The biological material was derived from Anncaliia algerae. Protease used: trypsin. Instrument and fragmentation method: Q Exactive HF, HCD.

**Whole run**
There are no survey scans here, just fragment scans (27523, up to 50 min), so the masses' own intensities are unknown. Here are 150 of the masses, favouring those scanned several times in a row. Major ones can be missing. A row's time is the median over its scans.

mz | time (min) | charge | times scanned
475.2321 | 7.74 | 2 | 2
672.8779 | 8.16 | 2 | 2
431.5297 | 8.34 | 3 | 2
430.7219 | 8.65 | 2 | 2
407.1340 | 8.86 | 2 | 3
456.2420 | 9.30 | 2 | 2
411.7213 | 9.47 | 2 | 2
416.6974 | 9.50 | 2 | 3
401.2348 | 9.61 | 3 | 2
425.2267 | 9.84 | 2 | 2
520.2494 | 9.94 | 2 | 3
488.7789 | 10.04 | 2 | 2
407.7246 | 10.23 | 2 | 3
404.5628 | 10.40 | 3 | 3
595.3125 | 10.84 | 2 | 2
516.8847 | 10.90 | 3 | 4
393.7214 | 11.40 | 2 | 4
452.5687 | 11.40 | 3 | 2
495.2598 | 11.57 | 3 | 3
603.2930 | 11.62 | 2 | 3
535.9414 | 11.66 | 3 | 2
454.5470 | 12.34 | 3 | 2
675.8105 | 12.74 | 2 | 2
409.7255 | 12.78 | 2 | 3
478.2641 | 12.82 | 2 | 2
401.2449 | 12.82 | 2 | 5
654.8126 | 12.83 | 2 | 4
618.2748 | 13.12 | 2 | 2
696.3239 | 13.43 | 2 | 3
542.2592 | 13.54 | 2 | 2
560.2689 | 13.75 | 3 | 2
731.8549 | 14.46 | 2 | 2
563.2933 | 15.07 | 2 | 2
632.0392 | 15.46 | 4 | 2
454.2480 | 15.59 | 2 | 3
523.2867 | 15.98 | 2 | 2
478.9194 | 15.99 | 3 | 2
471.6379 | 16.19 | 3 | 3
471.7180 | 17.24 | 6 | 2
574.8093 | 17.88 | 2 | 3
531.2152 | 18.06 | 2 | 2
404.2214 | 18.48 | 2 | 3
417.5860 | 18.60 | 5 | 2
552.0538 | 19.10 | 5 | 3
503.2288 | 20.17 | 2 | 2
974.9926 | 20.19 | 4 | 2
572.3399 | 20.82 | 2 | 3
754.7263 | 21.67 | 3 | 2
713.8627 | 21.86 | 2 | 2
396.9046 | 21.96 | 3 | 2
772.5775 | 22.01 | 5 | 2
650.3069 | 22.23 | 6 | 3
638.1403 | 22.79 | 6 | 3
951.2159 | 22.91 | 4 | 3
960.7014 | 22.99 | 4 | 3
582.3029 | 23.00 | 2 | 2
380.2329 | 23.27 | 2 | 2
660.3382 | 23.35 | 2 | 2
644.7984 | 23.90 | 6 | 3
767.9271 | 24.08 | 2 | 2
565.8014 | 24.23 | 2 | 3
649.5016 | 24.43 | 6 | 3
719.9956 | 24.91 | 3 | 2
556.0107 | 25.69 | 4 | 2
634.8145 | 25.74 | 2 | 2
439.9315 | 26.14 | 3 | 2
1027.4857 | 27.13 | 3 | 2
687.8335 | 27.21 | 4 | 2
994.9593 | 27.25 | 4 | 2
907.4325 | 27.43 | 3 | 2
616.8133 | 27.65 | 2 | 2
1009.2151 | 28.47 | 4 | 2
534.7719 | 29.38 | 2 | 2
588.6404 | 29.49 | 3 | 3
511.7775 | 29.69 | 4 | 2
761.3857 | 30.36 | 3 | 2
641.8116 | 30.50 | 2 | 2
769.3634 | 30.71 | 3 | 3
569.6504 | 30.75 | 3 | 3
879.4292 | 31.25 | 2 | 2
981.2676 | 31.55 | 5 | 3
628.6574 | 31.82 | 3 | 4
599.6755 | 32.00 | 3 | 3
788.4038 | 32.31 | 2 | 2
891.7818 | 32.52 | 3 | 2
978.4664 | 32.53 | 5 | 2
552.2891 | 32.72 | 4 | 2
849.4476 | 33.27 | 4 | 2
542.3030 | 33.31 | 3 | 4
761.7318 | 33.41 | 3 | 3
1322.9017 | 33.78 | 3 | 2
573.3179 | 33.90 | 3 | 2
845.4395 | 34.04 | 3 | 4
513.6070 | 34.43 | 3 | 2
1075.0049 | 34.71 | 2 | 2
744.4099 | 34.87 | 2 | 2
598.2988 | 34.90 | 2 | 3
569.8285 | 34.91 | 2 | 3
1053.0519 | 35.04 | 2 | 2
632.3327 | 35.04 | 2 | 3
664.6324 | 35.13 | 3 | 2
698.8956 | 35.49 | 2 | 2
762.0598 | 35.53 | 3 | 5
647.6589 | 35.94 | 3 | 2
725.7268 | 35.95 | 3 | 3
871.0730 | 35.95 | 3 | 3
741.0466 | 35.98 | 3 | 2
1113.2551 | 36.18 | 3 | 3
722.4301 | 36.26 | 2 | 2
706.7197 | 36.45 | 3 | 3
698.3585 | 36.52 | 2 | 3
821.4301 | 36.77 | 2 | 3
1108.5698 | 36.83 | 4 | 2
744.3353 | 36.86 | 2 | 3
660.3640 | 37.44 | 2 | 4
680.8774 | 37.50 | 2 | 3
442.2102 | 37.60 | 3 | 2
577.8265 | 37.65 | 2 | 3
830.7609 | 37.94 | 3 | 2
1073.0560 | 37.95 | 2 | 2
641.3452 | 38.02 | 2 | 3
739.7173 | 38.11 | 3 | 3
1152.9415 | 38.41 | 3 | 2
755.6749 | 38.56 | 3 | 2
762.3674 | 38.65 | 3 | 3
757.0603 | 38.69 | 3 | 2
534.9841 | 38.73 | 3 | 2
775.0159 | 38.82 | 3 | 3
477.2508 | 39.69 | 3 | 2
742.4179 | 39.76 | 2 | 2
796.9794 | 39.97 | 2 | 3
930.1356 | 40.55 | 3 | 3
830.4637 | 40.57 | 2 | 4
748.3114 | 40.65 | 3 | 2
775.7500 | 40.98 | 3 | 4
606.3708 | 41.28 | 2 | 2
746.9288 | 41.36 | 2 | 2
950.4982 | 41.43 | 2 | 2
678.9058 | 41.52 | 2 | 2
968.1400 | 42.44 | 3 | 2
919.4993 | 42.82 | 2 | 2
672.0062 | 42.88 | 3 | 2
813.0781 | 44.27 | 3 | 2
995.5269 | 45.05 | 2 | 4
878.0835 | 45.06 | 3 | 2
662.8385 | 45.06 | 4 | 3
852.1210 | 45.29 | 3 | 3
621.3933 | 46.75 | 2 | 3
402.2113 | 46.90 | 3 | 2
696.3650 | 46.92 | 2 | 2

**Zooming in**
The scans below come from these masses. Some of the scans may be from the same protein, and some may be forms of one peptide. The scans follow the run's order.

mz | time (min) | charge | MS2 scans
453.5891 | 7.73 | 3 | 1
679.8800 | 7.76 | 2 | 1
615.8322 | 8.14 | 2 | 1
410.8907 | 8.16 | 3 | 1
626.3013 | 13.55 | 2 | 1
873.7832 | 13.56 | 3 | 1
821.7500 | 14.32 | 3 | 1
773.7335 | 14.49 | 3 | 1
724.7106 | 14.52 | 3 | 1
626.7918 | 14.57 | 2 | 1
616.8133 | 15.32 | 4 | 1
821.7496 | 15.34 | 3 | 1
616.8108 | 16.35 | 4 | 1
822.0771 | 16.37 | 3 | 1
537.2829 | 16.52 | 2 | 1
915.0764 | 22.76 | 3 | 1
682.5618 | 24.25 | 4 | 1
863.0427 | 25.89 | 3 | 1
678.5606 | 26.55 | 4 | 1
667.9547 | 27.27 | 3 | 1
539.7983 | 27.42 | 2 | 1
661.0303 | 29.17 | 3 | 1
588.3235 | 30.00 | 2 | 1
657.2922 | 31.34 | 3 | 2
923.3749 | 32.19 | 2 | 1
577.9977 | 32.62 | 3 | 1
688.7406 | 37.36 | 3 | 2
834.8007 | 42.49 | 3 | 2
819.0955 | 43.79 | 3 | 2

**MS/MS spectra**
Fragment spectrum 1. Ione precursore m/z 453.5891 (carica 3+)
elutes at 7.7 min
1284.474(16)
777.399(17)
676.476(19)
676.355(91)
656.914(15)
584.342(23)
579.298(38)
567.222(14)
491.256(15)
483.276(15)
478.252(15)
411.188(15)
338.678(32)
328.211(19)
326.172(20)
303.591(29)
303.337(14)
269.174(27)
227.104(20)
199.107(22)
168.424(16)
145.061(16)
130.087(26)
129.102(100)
Interpreted peaks: 478.252 (y4) | 579.298 (y5) | 676.355 (y6) | 338.678 (y6^2+) | 777.399 (y7) | 129.102 (b2^2+) | 130.087 (y1-NH3) | 199.107 (internal-TP) | 227.104 (internal-PE) | 326.172 (internal-PEV)
First choice: KKPEVTPTETTK
Match probability: 90%

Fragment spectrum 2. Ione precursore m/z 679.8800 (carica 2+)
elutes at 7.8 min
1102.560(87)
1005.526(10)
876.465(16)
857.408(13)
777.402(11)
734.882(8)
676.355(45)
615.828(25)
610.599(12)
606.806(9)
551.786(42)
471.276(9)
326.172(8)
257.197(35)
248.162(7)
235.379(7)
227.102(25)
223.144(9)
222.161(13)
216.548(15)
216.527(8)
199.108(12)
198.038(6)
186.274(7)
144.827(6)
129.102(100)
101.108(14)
Interpreted peaks: 248.162 (y2) | 676.355 (y6) | 777.402 (y7) | 876.465 (y8) | 1005.526 (y9) | 1102.560 (y10) | 551.786 (y10^2+) | 615.828 (y11^2+) | 257.197 (b2) | 129.102 (y1-H2O) | 101.108 (a1) | 199.108 (internal-TP) | 227.102 (internal-PE) | 326.172 (internal-PEV)
First choice: KKPEVTPTETTK
Match probability: 99%

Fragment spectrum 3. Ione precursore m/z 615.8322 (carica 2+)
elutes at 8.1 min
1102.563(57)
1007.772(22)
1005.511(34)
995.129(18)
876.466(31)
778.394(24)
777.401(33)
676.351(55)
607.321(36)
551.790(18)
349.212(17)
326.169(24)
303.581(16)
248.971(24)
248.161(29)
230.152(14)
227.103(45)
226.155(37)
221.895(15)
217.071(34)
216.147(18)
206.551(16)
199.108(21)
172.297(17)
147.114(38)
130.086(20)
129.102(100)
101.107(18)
Relative to scan 2, this peptide measures about 128.10 Da lighter. The peaks in common include scan 2's y2, y6, y7, y8, y9, y10 and y10^2+.
Interpreted peaks: 147.114 (y1) | 248.161 (y2) | 349.212 (y3) | 676.351 (y6) | 777.401 (y7) | 876.466 (y8) | 1005.511 (y9) | 1102.563 (y10) | 551.790 (y10^2+) | 226.155 (b2) | 129.102 (y1-H2O) | 130.086 (y1-NH3) | 230.152 (y2-H2O) | 101.107 (a1) | 607.321 (p-NH3^2+) | 199.108 (internal-TP) | 227.103 (internal-PE) | 326.169 (internal-PEV)
First choice: KPEVTPTETTK
Match probability: 99%

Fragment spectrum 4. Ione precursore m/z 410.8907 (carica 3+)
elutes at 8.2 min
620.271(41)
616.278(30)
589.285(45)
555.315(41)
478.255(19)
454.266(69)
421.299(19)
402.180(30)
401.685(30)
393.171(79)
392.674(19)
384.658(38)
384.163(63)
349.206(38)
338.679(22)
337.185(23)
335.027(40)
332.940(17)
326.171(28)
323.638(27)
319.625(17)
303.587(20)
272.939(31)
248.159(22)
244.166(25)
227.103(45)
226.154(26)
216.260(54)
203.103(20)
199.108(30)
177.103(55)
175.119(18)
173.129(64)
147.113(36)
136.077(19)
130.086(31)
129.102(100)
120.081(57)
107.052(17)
The same neutral mass as scan 3, in a different charge state and at about the same time. Recurring here: scan 3's b2, y1, y2 and y3.
Interpreted peaks: 147.113 (y1) | 248.159 (y2) | 349.206 (y3) | 478.255 (y4) | 338.679 (y6^2+) | 226.154 (b2) | 454.266 (b4) | 555.315 (b5) | 129.102 (y1-H2O) | 130.086 (y1-NH3) | 337.185 (b3-H2O) | 326.171 (internal-PEV)
First choice: KPEVTPTETTK
Match probability: 99%

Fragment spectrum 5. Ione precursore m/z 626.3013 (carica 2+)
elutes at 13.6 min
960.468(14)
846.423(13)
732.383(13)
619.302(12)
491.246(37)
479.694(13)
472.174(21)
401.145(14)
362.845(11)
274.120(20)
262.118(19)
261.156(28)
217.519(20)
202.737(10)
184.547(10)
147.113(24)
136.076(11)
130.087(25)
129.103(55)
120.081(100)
Interpreted peaks: 147.113 (y1) | 261.156 (y2) | 491.246 (y4) | 619.302 (y5) | 732.383 (y6) | 846.423 (y7) | 960.468 (y8) | 129.103 (y1-H2O) | 130.087 (y1-NH3) | 274.120 (b3-H2O) | 262.118 (internal-FN) | 120.081 (immonium F)
First choice: GSFNNLQTENK
Match probability: 99%

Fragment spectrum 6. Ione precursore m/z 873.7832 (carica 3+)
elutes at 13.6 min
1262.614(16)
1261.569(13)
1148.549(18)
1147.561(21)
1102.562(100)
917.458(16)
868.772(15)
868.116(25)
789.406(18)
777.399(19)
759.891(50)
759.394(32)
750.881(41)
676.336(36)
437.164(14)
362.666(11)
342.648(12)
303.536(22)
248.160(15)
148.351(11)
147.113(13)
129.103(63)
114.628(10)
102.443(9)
Compared with scan 2, the neutral mass is about 1260.58 Da heavier. Shared peaks include that scan's y2, y7 and y10.
Interpreted peaks: 147.113 (y1) | 248.160 (y2) | 777.399 (y7) | 1102.562 (y10) | 789.406 (b7) | 917.458 (b8) | 1147.561 (b10) | 759.394 (b13^2+) | 129.103 (y1-H2O) | 750.881 (b13-NH3^2+) | 868.116 (p-NH3^3+) | 759.891 (b13^2+ iso1)
First choice: RGSFNNLQTENKKPEVTPTETTK
Match probability: 90%

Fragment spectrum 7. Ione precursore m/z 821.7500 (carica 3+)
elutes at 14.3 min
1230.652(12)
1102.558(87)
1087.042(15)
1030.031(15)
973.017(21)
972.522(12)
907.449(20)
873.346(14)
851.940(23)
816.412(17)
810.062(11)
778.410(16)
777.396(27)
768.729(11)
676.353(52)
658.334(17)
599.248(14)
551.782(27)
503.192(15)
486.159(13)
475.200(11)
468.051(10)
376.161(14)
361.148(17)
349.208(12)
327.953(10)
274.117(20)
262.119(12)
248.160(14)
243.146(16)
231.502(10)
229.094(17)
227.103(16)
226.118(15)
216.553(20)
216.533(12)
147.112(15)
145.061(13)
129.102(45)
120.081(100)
Compared with scan 6, this peptide measures about 156.10 Da lighter. Recurring here: that scan's y1, y2, y7 and y10.
Interpreted peaks: 147.112 (y1) | 248.160 (y2) | 349.208 (y3) | 676.353 (y6) | 777.396 (y7) | 1102.558 (y10) | 551.782 (y10^2+) | 1230.652 (y11) | 851.940 (y15^2+) | 972.522 (y17^2+) | 145.061 (b2) | 129.102 (y1-H2O) | 658.334 (y6-H2O) | 907.449 (y16-NH3^2+) | 274.117 (b3-H2O) | 503.192 (b5-NH3) | 227.103 (internal-PE) | 229.094 (internal-NN) | 243.146 (internal-NK) | 262.119 (internal-FN) | 376.161 (internal-FNN) | 120.081 (immonium F) | 973.017 (y17^2+ iso1)
First choice: GSFNNLQTENKKPEVTPTETTK
Match probability: 90%

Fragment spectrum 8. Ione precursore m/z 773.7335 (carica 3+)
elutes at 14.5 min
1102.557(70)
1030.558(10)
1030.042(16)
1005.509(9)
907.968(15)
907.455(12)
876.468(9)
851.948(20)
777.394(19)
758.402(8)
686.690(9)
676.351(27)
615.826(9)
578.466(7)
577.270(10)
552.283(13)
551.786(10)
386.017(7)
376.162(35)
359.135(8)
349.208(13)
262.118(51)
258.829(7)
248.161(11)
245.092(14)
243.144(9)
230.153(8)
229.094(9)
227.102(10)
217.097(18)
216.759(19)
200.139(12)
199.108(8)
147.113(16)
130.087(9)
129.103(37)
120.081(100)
Compared with scan 7, the neutral mass is about 144.05 Da lighter. Shared peaks include scan 7's y1, y2, y3, y6, y7, y10, y10^2+ and y15^2+.
Interpreted peaks: 147.113 (y1) | 248.161 (y2) | 349.208 (y3) | 676.351 (y6) | 777.394 (y7) | 876.468 (y8) | 1005.509 (y9) | 1102.557 (y10) | 551.786 (y10^2+) | 615.826 (y11^2+) | 851.948 (y15^2+) | 262.118 (b2) | 376.162 (b3) | 129.103 (y1-H2O) | 130.087 (y1-NH3) | 230.153 (y2-H2O) | 907.455 (y16-NH3^2+) | 245.092 (b2-NH3) | 359.135 (b3-NH3) | 199.108 (internal-TP) | 227.102 (internal-PE) | 229.094 (internal-NN) | 243.144 (internal-NK) | 120.081 (immonium F) | 552.283 (y10^2+ iso1)
First choice: FNNLQTENKKPEVTPTETTK
Match probability: 99%

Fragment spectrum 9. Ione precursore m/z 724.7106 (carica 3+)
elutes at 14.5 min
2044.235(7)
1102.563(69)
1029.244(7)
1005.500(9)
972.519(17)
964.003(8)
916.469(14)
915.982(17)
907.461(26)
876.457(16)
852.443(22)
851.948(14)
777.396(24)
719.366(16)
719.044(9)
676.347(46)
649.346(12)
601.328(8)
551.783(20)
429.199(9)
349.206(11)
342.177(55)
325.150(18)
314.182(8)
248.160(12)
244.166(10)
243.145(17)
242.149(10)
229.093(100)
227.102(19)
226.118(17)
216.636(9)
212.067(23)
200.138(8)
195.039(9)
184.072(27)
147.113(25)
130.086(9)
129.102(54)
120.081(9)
Compared with scan 8, this peptide measures about 147.07 Da lighter. Recurring here: that scan's y3, y6, y7, y8, y9, y10, y10^2+ and y15^2+. Moved by the same mass: scan 8's b3 to 229.093 (b2 here).
Interpreted peaks: 147.113 (y1) | 248.160 (y2) | 349.206 (y3) | 676.347 (y6) | 777.396 (y7) | 876.457 (y8) | 1005.500 (y9) | 1102.563 (y10) | 551.783 (y10^2+) | 851.948 (y15^2+) | 915.982 (y16^2+) | 972.519 (y17^2+) | 229.093 (b2) | 342.177 (b3) | 129.102 (y1-H2O) | 130.086 (y1-NH3) | 907.461 (y16-NH3^2+) | 964.003 (y17-NH3^2+) | 212.067 (b2-NH3) | 325.150 (b3-NH3) | 314.182 (a3) | 719.044 (p-NH3^3+) | 227.102 (internal-PE) | 242.149 (internal-LQ) | 243.145 (internal-NK) | 429.199 (internal-TPTE) | 852.443 (y15^2+ iso1)
First choice: NNLQTENKKPEVTPTETTK
Match probability: 99%

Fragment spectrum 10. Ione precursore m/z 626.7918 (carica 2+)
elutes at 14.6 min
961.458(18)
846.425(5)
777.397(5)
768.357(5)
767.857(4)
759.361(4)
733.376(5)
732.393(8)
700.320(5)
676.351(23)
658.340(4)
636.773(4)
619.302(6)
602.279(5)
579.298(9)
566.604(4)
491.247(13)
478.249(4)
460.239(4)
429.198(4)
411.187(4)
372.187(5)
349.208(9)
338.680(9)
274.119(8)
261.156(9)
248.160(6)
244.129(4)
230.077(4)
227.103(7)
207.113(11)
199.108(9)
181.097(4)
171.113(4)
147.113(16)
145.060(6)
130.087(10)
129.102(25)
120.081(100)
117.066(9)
Against scan 5, the neutral mass is about 0.98 Da heavier. Shared peaks include that scan's y1, y2, y4, y5, y6 and y7. Shifted by that mass: scan 5's y8 to 961.458.
Interpreted peaks: 147.113 (y1) | 261.156 (y2) | 491.247 (y4) | 619.302 (y5) | 732.393 (y6) | 846.425 (y7) | 961.458 (y8) | 145.060 (b2) | 129.102 (y1-H2O) | 130.087 (y1-NH3) | 244.129 (y2-NH3) | 372.187 (y3-H2O) | 602.279 (y5-NH3) | 274.119 (b3-H2O) | 117.066 (a2) | 230.077 (internal-N(deam)N) | 120.081 (immonium F)
First choice: GSFN(deam)NLQTENK
Match probability: 95%

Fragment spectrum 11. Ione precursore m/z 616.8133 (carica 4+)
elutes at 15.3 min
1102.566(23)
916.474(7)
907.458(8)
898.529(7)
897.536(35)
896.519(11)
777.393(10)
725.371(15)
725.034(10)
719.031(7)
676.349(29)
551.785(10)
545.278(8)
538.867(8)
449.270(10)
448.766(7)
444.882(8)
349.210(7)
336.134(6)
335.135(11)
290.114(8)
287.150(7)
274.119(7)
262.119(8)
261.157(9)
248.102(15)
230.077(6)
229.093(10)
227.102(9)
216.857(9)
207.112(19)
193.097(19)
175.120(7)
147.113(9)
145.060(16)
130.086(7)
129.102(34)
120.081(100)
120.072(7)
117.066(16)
Interpreted peaks: 147.113 (y1) | 349.210 (y3) | 676.349 (y6) | 777.393 (y7) | 1102.566 (y10) | 551.785 (y10^2+) | 145.060 (b2) | 129.102 (y1-H2O) | 130.086 (y1-NH3) | 907.458 (y16-NH3^2+) | 274.119 (b3-H2O) | 117.066 (a2) | 227.102 (internal-PE) | 229.093 (internal-NN) | 262.119 (internal-FN) | 120.081 (immonium F)
First choice: GSFNNLQTENKKPEVTPTETTK via the M+1 peak
Match probability: 50%
Competing matches: GSFNNLQTEN(deam)KKPEVTPTETTK (prob. 15%); GSFNNLQ(deam)TENKKPEVTPTETTK (prob. 10%); GSFN(deam)NLQTENKKPEVTPTETTK (prob. 5%)

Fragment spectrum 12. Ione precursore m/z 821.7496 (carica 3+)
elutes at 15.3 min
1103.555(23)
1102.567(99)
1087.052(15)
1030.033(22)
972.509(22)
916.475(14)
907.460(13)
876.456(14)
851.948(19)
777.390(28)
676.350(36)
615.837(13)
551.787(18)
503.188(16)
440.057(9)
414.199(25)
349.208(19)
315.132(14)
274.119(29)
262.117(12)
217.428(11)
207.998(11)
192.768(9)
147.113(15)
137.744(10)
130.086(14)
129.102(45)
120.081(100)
The same precursor as scan 7. Recurring here: scan 7's y1, y3, y6, y7, y10, y10^2+, y15^2+ and y17^2+.
Interpreted peaks: 147.113 (y1) | 349.208 (y3) | 676.350 (y6) | 777.390 (y7) | 876.456 (y8) | 1102.567 (y10) | 551.787 (y10^2+) | 615.837 (y11^2+) | 851.948 (y15^2+) | 972.509 (y17^2+) | 129.102 (y1-H2O) | 130.086 (y1-NH3) | 907.460 (y16-NH3^2+) | 274.119 (b3-H2O) | 503.188 (b5-NH3) | 262.117 (internal-FN) | 120.081 (immonium F)
First choice: GSFNNLQTENKKPEVTPTETTK
Match probability: 90%

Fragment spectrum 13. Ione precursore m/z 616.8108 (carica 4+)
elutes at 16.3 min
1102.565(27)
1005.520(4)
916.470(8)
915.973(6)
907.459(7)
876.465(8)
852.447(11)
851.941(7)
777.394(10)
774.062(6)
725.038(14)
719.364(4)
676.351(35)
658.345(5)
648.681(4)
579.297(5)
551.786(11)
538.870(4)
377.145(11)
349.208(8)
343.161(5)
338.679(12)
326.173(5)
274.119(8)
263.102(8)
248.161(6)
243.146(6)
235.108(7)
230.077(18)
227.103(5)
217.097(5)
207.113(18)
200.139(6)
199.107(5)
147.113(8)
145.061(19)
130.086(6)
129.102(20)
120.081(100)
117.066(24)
Interpreted peaks: 147.113 (y1) | 248.161 (y2) | 349.208 (y3) | 579.297 (y5) | 676.351 (y6) | 338.679 (y6^2+) | 777.394 (y7) | 876.465 (y8) | 1005.520 (y9) | 1102.565 (y10) | 551.786 (y10^2+) | 851.941 (y15^2+) | 915.973 (y16^2+) | 648.681 (y17^3+) | 725.038 (y19^3+) | 774.062 (y20^3+) | 145.061 (b2) | 129.102 (y1-H2O) | 130.086 (y1-NH3) | 658.345 (y6-H2O) | 907.459 (y16-NH3^2+) | 274.119 (b3-H2O) | 117.066 (a2) | 199.107 (internal-TP) | 207.113 (internal-SF-CO) | 217.097 (internal-SF-H2O) | 227.103 (internal-PE) | 230.077 (internal-N(deam)N) | 235.108 (internal-SF) | 243.146 (internal-NK) | 263.102 (internal-FN(deam)) | 326.173 (internal-PEV) | 343.161 (internal-N(deam)NL) | 377.145 (internal-FN(deam)N) | 120.081 (immonium F) | 852.447 (y15^2+ iso1) | 916.470 (y16^2+ iso1)
First choice: GSFN(deam)NLQTENKKPEVTPTETTK
Match probability: 35%
Competing matches: GSFNN(deam)LQTENKKPEVTPTETTK (prob. 30%); GSFNNLQTEN(deam)KKPEVTPTETTK (prob. 15%); GSFNNLQ(deam)TENKKPEVTPTETTK (prob. 10%)

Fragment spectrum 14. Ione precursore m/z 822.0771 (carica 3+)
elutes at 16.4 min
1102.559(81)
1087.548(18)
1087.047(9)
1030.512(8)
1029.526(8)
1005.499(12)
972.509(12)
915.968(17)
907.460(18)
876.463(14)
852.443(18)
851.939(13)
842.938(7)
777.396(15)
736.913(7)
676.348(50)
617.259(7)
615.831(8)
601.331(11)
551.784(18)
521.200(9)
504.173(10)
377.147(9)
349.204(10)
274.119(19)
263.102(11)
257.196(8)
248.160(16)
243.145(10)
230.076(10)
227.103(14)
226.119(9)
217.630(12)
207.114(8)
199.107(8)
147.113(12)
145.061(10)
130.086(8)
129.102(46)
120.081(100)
Against scan 7, the neutral mass is about 0.98 Da heavier. Shared peaks include scan 7's y2, y3, y6, y7, y10, y10^2+, y15^2+ and y17^2+.
Interpreted peaks: 147.113 (y1) | 248.160 (y2) | 349.204 (y3) | 676.348 (y6) | 777.396 (y7) | 876.463 (y8) | 1005.499 (y9) | 1102.559 (y10) | 551.784 (y10^2+) | 615.831 (y11^2+) | 736.913 (y13^2+) | 851.939 (y15^2+) | 915.968 (y16^2+) | 972.509 (y17^2+) | 1029.526 (y18^2+) | 1087.047 (y19^2+) | 145.061 (b2) | 521.200 (b5) | 129.102 (y1-H2O) | 130.086 (y1-NH3) | 842.938 (y15-H2O^2+) | 907.460 (y16-NH3^2+) | 274.119 (b3-H2O) | 504.173 (b5-NH3) | 617.259 (b6-NH3) | 199.107 (internal-TP) | 227.103 (internal-PE) | 230.076 (internal-N(deam)N) | 243.145 (internal-NK) | 257.196 (internal-KK) | 263.102 (internal-FN(deam)) | 377.147 (internal-FN(deam)N) | 120.081 (immonium F) | 852.443 (y15^2+ iso1) | 1087.548 (y19^2+ iso1)
First choice: GSFN(deam)NLQTENKKPEVTPTETTK
Match probability: 75%
Competing matches: GSFNN(deam)LQTENKKPEVTPTETTK (prob. 20%)
Same sequence; the site is what is uncertain.

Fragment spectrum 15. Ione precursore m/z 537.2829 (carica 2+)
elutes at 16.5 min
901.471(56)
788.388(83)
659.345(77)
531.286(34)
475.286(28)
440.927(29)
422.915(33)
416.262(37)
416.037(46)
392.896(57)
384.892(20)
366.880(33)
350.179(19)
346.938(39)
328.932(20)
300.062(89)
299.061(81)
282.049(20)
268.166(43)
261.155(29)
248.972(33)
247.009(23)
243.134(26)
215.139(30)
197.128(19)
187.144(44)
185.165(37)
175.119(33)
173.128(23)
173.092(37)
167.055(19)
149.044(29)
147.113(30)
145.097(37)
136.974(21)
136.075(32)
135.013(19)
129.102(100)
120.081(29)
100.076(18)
Interpreted peaks: 175.119 (y1) | 416.262 (y3) | 531.286 (y4) | 659.345 (y5) | 788.388 (y6) | 901.471 (y7) | 173.092 (b2) | 268.166 (b3-H2O) | 145.097 (a2)
First choice: ATLEQDLQR
Match probability: 99%

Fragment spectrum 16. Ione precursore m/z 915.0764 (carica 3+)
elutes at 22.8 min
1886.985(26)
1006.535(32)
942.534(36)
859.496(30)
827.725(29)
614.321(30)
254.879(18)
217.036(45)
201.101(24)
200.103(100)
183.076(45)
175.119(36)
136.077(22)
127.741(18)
Interpreted peaks: 175.119 (y1) | 859.496 (y7) | 1006.535 (y8) | 200.103 (b2) | 942.534 (y8-CH4SO) | 183.076 (b2-NH3)
First choice: AQVEGEKDM(ox)C(cam)GGC(cam)DALM(ox)ELNSLKR
Match probability: 60%

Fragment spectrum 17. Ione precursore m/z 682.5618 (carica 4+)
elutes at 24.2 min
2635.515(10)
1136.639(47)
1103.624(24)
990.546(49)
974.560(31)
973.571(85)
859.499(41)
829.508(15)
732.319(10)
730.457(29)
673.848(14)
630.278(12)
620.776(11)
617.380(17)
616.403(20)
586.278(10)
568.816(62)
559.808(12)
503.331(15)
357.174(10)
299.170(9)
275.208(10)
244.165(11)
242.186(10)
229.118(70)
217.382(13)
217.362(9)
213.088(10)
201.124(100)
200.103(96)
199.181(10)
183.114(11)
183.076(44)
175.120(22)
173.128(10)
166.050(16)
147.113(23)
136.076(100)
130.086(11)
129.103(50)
Interpreted peaks: 175.120 (y1) | 503.331 (y4) | 730.457 (y6) | 859.499 (y7) | 990.546 (y8) | 1103.624 (y9) | 200.103 (b2) | 299.170 (b3) | 183.076 (b2-NH3) | 357.174 (internal-QVE)
First choice: AQVEGEKDM(ox)C(cam)GGC(cam)DALMELNSLKR
Match probability: 90%

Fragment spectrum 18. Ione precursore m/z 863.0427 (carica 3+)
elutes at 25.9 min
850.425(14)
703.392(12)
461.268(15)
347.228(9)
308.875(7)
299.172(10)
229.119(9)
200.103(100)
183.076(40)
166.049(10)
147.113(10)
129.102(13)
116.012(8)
Relative to scan 17, the neutral mass is about 140.11 Da lighter. Recurring here: that scan's b2 and b3. Shifted by that mass: scan 17's y8 to 850.425 (y7 here).
Interpreted peaks: 147.113 (y1) | 347.228 (y3) | 461.268 (y4) | 703.392 (y6) | 850.425 (y7) | 200.103 (b2) | 299.172 (b3) | 129.102 (y1-H2O) | 183.076 (b2-NH3) | 229.119 (internal-VE)
First choice: AQVEGEKDM(ox)C(cam)GGC(cam)DALM(ox)ELNSLK
Match probability: 90%

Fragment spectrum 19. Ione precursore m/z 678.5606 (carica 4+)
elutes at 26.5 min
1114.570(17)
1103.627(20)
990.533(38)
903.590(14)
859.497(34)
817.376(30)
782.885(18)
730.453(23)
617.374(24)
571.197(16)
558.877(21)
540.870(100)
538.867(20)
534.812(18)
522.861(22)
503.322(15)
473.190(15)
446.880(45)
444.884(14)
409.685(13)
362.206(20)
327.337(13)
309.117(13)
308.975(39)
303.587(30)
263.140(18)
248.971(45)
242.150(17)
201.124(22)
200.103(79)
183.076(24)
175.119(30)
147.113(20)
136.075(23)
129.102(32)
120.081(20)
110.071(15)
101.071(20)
Compared with scan 17, the neutral mass is about 16.00 Da lighter. The peaks in common include scan 17's b2, y1, y4, y6, y7, y8 and y9.
Interpreted peaks: 175.119 (y1) | 503.322 (y4) | 617.374 (y5) | 730.453 (y6) | 859.497 (y7) | 990.533 (y8) | 1103.627 (y9) | 200.103 (b2) | 183.076 (b2-NH3) | 101.071 (immonium Q)
First choice: AQVEGEKDMC(cam)GGC(cam)DALMELNSLKR
Match probability: 90%

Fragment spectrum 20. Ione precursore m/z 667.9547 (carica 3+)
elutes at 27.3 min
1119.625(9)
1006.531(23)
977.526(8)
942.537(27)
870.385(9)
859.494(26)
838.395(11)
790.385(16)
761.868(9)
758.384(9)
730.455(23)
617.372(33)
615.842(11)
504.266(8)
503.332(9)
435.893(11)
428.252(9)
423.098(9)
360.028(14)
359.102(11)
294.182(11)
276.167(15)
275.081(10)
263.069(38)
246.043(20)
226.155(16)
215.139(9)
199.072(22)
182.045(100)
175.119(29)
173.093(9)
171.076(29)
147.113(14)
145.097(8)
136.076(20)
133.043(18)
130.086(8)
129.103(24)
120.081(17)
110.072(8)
Compared with scan 17, the neutral mass is about 725.38 Da lighter. The peaks in common include scan 17's y1, y4, y6 and y7.
Interpreted peaks: 175.119 (y1) | 503.332 (y4) | 617.372 (y5) | 730.455 (y6) | 859.494 (y7) | 1006.531 (y8) | 1119.625 (y9) | 761.868 (y13^2+) | 790.385 (y14^2+) | 870.385 (y15^2+) | 263.069 (b2) | 423.098 (b3) | 942.537 (y8-CH4SO) | 758.384 (y14-CH4SO^2+) | 838.395 (y15-CH4SO^2+) | 199.072 (b2-CH4SO) | 359.102 (b3-CH4SO) | 275.081 (internal-C(cam)GG) | 428.252 (internal-LNSL) | 133.043 (immonium C(cam))
First choice: DM(ox)C(cam)GGC(cam)DALM(ox)ELNSLKR
Match probability: 99%

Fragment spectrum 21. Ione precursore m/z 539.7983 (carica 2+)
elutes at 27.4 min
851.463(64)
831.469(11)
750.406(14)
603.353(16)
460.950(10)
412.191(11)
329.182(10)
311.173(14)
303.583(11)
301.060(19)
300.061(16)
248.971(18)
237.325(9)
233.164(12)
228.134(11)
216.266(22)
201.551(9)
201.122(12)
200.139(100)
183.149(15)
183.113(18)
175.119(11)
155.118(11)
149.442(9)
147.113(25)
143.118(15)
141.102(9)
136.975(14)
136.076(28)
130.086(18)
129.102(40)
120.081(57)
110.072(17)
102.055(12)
Interpreted peaks: 175.119 (y1) | 750.406 (y6) | 851.463 (y7) | 228.134 (b2) | 329.182 (b3) | 311.173 (b3-H2O) | 200.139 (a2) | 183.113 (internal-LS-H2O) | 201.122 (internal-LS) | 102.055 (immonium E) | 120.081 (immonium F)
First choice: NITFVLSER
Match probability: 70%

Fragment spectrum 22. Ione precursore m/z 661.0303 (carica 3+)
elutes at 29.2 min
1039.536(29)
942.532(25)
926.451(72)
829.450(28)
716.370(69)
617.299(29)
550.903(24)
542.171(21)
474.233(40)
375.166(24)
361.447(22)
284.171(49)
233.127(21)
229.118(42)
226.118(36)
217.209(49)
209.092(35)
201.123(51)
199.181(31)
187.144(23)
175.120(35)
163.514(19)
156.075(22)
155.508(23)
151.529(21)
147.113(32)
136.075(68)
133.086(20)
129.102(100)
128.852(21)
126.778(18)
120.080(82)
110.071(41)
Interpreted peaks: 147.113 (y1) | 284.171 (y2) | 926.451 (y8) | 1039.536 (y9) | 617.299 (b5) | 716.370 (b6) | 829.450 (b7) | 942.532 (b8) | 129.102 (y1-H2O) | 226.118 (b2-NH3) | 375.166 (internal-PYN) | 474.233 (internal-PYNV) | 110.071 (immonium H) | 136.075 (immonium Y)
First choice: NKPYNVILLDEVDLAHK
Match probability: 90%

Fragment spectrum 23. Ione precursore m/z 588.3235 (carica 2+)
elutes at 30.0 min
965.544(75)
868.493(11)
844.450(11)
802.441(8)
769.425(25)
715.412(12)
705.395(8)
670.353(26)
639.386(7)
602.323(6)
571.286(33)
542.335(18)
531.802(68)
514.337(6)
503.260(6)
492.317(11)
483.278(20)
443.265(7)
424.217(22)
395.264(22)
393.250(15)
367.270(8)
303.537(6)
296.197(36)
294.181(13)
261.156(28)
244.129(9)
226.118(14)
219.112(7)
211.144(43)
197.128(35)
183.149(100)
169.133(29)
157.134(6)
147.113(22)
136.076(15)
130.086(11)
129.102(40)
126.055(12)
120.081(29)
Interpreted peaks: 503.260 (y4) | 602.323 (y5) | 715.412 (y6) | 844.450 (y7) | 219.112 (b2) | 802.441 (b7) | 120.081 (immonium F)
First choice: FAIELVEQAR
Match probability: 90%

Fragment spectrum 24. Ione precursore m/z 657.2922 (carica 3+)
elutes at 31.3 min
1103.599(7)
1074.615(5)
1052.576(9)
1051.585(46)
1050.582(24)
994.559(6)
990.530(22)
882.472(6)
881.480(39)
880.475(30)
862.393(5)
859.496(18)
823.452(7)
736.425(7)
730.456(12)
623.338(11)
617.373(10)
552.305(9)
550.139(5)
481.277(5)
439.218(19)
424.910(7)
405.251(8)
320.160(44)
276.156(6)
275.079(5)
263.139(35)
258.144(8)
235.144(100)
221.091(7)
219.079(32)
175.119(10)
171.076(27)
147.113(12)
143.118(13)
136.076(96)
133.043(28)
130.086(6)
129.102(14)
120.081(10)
Against scan 20, this peptide measures about 31.99 Da lighter. The peaks in common include that scan's y1, y5, y6 and y7.
Interpreted peaks: 175.119 (y1) | 617.373 (y5) | 730.456 (y6) | 859.496 (y7) | 990.530 (y8) | 552.305 (y9^2+) | 862.393 (y15^2+) | 219.079 (a2) | 133.043 (immonium C(cam))
First choice: DMC(cam)GGC(cam)DALMELNSLKR
Match probability: 90%

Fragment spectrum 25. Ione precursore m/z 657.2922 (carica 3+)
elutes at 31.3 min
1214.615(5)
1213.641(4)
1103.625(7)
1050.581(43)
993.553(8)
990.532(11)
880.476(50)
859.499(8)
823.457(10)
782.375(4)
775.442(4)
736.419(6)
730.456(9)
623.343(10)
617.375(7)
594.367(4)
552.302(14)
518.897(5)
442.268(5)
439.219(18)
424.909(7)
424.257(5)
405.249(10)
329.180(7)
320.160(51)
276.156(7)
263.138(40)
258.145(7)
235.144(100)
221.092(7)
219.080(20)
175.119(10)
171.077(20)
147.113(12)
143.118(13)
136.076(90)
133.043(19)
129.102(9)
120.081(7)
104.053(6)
Same precursor as scan 24 and at about the same time. The peaks in common include scan 24's y1, y5, y6, y7 and y8.
Interpreted peaks: 175.119 (y1) | 617.375 (y5) | 730.456 (y6) | 859.499 (y7) | 990.532 (y8) | 1103.625 (y9) | 219.080 (a2) | 104.053 (immonium M) | 133.043 (immonium C(cam))
First choice: DMC(cam)GGC(cam)DALMELNSLKR
Match probability: 90%

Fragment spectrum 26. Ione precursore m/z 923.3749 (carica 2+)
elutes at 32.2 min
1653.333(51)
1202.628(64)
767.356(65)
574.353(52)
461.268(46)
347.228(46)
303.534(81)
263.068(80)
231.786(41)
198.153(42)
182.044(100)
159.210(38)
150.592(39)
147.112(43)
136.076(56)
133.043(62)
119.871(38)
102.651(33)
Compared with scan 20, the neutral mass is about 156.11 Da lighter. Shared peaks include that scan's b2. Moved by the same mass: scan 20's y4 to 347.228 (y3 here), y5 to 461.268 (y4 here), y6 to 574.353 (y5 here).
Interpreted peaks: 147.112 (y1) | 347.228 (y3) | 461.268 (y4) | 574.353 (y5) | 263.068 (b2) | 133.043 (immonium C(cam))
First choice: DM(ox)C(cam)GGC(cam)DALM(ox)ELNSLK
Match probability: 90%

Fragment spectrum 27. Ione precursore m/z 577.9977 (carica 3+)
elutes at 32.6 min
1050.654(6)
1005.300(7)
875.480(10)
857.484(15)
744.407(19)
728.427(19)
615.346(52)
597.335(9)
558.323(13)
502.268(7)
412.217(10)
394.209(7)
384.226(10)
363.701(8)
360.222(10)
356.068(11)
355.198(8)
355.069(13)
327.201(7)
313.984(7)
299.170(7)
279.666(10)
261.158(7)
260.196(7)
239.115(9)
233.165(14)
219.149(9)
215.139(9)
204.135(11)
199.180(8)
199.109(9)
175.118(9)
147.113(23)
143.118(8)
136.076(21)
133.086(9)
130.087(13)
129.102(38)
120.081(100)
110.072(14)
Interpreted peaks: 147.113 (y1) | 204.135 (y2) | 360.222 (y4) | 558.323 (y6) | 279.666 (y6^2+) | 615.346 (y7) | 728.427 (y8) | 597.335 (b6) | 299.170 (b6^2+) | 744.407 (b7) | 857.484 (b8) | 129.102 (y1-H2O) | 130.087 (y1-NH3) | 363.701 (b7-H2O^2+) | 199.109 (internal-PT) | 233.165 (internal-FL-CO) | 261.158 (internal-FL) | 355.198 (internal-PIGS) | 412.217 (internal-PTGVG) | 502.268 (internal-PIGSF) | 120.081 (immonium F)
First choice: NKPIGSFLFLGPTGVGK
Match probability: 99%

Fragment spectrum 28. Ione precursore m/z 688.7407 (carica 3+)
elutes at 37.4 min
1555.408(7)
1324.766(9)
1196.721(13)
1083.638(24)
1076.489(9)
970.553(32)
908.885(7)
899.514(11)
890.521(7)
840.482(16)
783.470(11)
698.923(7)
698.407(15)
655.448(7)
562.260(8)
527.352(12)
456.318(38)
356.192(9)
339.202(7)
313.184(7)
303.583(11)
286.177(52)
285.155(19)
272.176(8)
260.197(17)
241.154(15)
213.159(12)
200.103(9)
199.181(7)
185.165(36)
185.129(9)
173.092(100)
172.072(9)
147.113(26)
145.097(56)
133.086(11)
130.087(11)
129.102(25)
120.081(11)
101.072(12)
Interpreted peaks: 147.113 (y1) | 260.197 (y2) | 456.318 (y4) | 527.352 (y5) | 655.448 (y6) | 899.514 (y8) | 970.553 (y9) | 1083.638 (y10) | 1196.721 (y11) | 1324.766 (y12) | 698.407 (y13^2+) | 783.470 (y15^2+) | 840.482 (y16^2+) | 173.092 (b2) | 286.177 (b3) | 129.102 (y1-H2O) | 130.087 (y1-NH3) | 145.097 (a2) | 172.072 (internal-NG) | 185.129 (internal-AL) | 185.165 (internal-LV-CO) | 200.103 (internal-AQ) | 213.159 (internal-LV) | 285.155 (internal-NGL) | 313.184 (internal-LAQ) | 356.192 (internal-NGLA) | 101.072 (immonium Q)
First choice: TALVNGLAQLIAEDKAPVLK
Match probability: 99%

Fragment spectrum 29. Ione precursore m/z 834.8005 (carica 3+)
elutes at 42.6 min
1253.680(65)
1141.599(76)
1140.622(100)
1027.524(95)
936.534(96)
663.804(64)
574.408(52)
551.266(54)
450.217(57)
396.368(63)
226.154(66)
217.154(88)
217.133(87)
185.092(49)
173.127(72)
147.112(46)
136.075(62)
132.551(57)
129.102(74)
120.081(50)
Interpreted peaks: 147.112 (y1) | 450.217 (y4) | 551.266 (y5) | 1027.524 (y9) | 1140.622 (y10) | 1253.680 (y11) | 936.534 (b9) | 129.102 (y1-H2O) | 173.127 (a2) | 185.092 (internal-SP) | 226.154 (internal-PK) | 136.075 (immonium Y)
First choice: LSPKPSVINPSQILSYIITSTDK via the M+1 peak
Match probability: 90%

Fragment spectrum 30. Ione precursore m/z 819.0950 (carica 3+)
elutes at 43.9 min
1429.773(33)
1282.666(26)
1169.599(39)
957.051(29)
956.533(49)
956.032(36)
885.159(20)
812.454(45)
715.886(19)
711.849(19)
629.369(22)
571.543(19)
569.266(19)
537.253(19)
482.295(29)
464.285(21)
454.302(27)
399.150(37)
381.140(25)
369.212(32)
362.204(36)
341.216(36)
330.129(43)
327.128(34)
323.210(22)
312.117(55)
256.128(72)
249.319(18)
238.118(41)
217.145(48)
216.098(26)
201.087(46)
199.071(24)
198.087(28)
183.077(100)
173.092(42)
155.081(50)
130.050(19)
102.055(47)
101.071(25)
Interpreted peaks: 362.204 (y4) | 812.454 (y8) | 1169.599 (y11) | 1429.773 (y13) | 956.032 (y18^2+) | 201.087 (b2) | 330.129 (b3) | 183.077 (b2-H2O) | 312.117 (b3-H2O) | 399.150 (b4-H2O) | 102.055 (a1) | 173.092 (a2) | 155.081 (internal-PG) | 198.087 (internal-SQ-H2O) | 216.098 (internal-SQ) | 238.118 (internal-PGT-H2O) | 256.128 (internal-PGT) | 369.212 (internal-PGTI) | 482.295 (internal-PGTIL) | 101.071 (immonium Q) | 956.533 (y18^2+ iso1)
First choice: EAESQPGTILFIDEIHTVLSAGK
Match probability: 90%

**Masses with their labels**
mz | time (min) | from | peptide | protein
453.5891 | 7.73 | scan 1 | KKPEVTPTETTK | Polar tube protein 2 (A0A059EWU7)
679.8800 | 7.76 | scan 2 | KKPEVTPTETTK | Polar tube protein 2 (A0A059EWU7)
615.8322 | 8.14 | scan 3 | KPEVTPTETTK | Polar tube protein 2 (A0A059EWU7)
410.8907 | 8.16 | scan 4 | KPEVTPTETTK | Polar tube protein 2 (A0A059EWU7)
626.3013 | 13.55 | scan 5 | GSFNNLQTENK | Polar tube protein 2 (A0A059EWU7)
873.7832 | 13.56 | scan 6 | RGSFNNLQTENKKPEVTPTETTK | Polar tube protein 2 (A0A059EWU7)
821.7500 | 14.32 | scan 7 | GSFNNLQTENKKPEVTPTETTK | Polar tube protein 2 (A0A059EWU7)
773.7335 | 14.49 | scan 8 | FNNLQTENKKPEVTPTETTK | Polar tube protein 2 (A0A059EWU7)
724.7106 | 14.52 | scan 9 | NNLQTENKKPEVTPTETTK | Polar tube protein 2 (A0A059EWU7)
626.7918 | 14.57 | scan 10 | GSFN(deam)NLQTENK | Polar tube protein 2 (A0A059EWU7)
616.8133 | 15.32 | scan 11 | GSFNNLQTENKKPEVTPTETTK via the M+1 peak (uncertain) | Polar tube protein 2 (A0A059EWU7), if the peptide is right
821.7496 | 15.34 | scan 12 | GSFNNLQTENKKPEVTPTETTK | Polar tube protein 2 (A0A059EWU7)
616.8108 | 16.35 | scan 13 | GSFN(deam)NLQTENKKPEVTPTETTK (uncertain) | Polar tube protein 2 (A0A059EWU7)
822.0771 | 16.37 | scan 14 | GSFN(deam)NLQTENKKPEVTPTETTK (site uncertain) | Polar tube protein 2 (A0A059EWU7)
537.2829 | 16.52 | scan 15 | ATLEQDLQR | ATP-dependent chaperone ClpB (A0A059EY66)
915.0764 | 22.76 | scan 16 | AQVEGEKDM(ox)C(cam)GGC(cam)DALM(ox)ELNSLKR (uncertain) | Polar tube protein 2 (A0A059EWU7), if the peptide is right
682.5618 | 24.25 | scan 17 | AQVEGEKDM(ox)C(cam)GGC(cam)DALMELNSLKR | Polar tube protein 2 (A0A059EWU7)
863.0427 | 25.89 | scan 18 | AQVEGEKDM(ox)C(cam)GGC(cam)DALM(ox)ELNSLK | Polar tube protein 2 (A0A059EWU7)
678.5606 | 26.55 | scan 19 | AQVEGEKDMC(cam)GGC(cam)DALMELNSLKR | Polar tube protein 2 (A0A059EWU7)
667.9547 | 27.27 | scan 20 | DM(ox)C(cam)GGC(cam)DALM(ox)ELNSLKR | Polar tube protein 2 (A0A059EWU7)
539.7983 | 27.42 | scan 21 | NITFVLSER (uncertain) | ATP-dependent chaperone ClpB (A0A059EY66), if the peptide is right
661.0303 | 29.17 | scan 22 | NKPYNVILLDEVDLAHK | ATP-dependent chaperone ClpB (A0A059EY66)
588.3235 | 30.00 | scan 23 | FAIELVEQAR | ATP-dependent chaperone ClpB (A0A059EY66)
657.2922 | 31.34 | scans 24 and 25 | DMC(cam)GGC(cam)DALMELNSLKR | Polar tube protein 2 (A0A059EWU7)
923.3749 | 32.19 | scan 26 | DM(ox)C(cam)GGC(cam)DALM(ox)ELNSLK | Polar tube protein 2 (A0A059EWU7)
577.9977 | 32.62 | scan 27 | NKPIGSFLFLGPTGVGK | ATP-dependent chaperone ClpB (A0A059EY66)
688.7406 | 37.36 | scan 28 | TALVNGLAQLIAEDKAPVLK | ATP-dependent chaperone ClpB (A0A059EY66)
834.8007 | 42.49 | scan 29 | LSPKPSVINPSQILSYIITSTDK via the M+1 peak | ATP-dependent chaperone ClpB (A0A059EY66)
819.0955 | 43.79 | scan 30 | EAESQPGTILFIDEIHTVLSAGK | ATP-dependent chaperone ClpB (A0A059EY66)

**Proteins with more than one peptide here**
- Scans 1, 2, 3, 4, 5, 6, 7, 8, 9, 10, 12, 13, 14, 17, 18, 19, 20, 24, 25 and 26: 11 peptides of Polar tube protein 2 (H312_03393, A0A059EWU7). These scans cover residues 257-302 of its 308 residues. Scans 11 and 16 may belong here too.
- Scans 15, 22, 23, 27, 28, 29 and 30: 7 peptides of ATP-dependent chaperone ClpB (H312_02736, A0A059EY66). These scans cover residues 72-94, 148-157, 197-216, 248-270, 409-417, 572-588 and 645-661 of its 844 residues. Scan 21 may belong here too.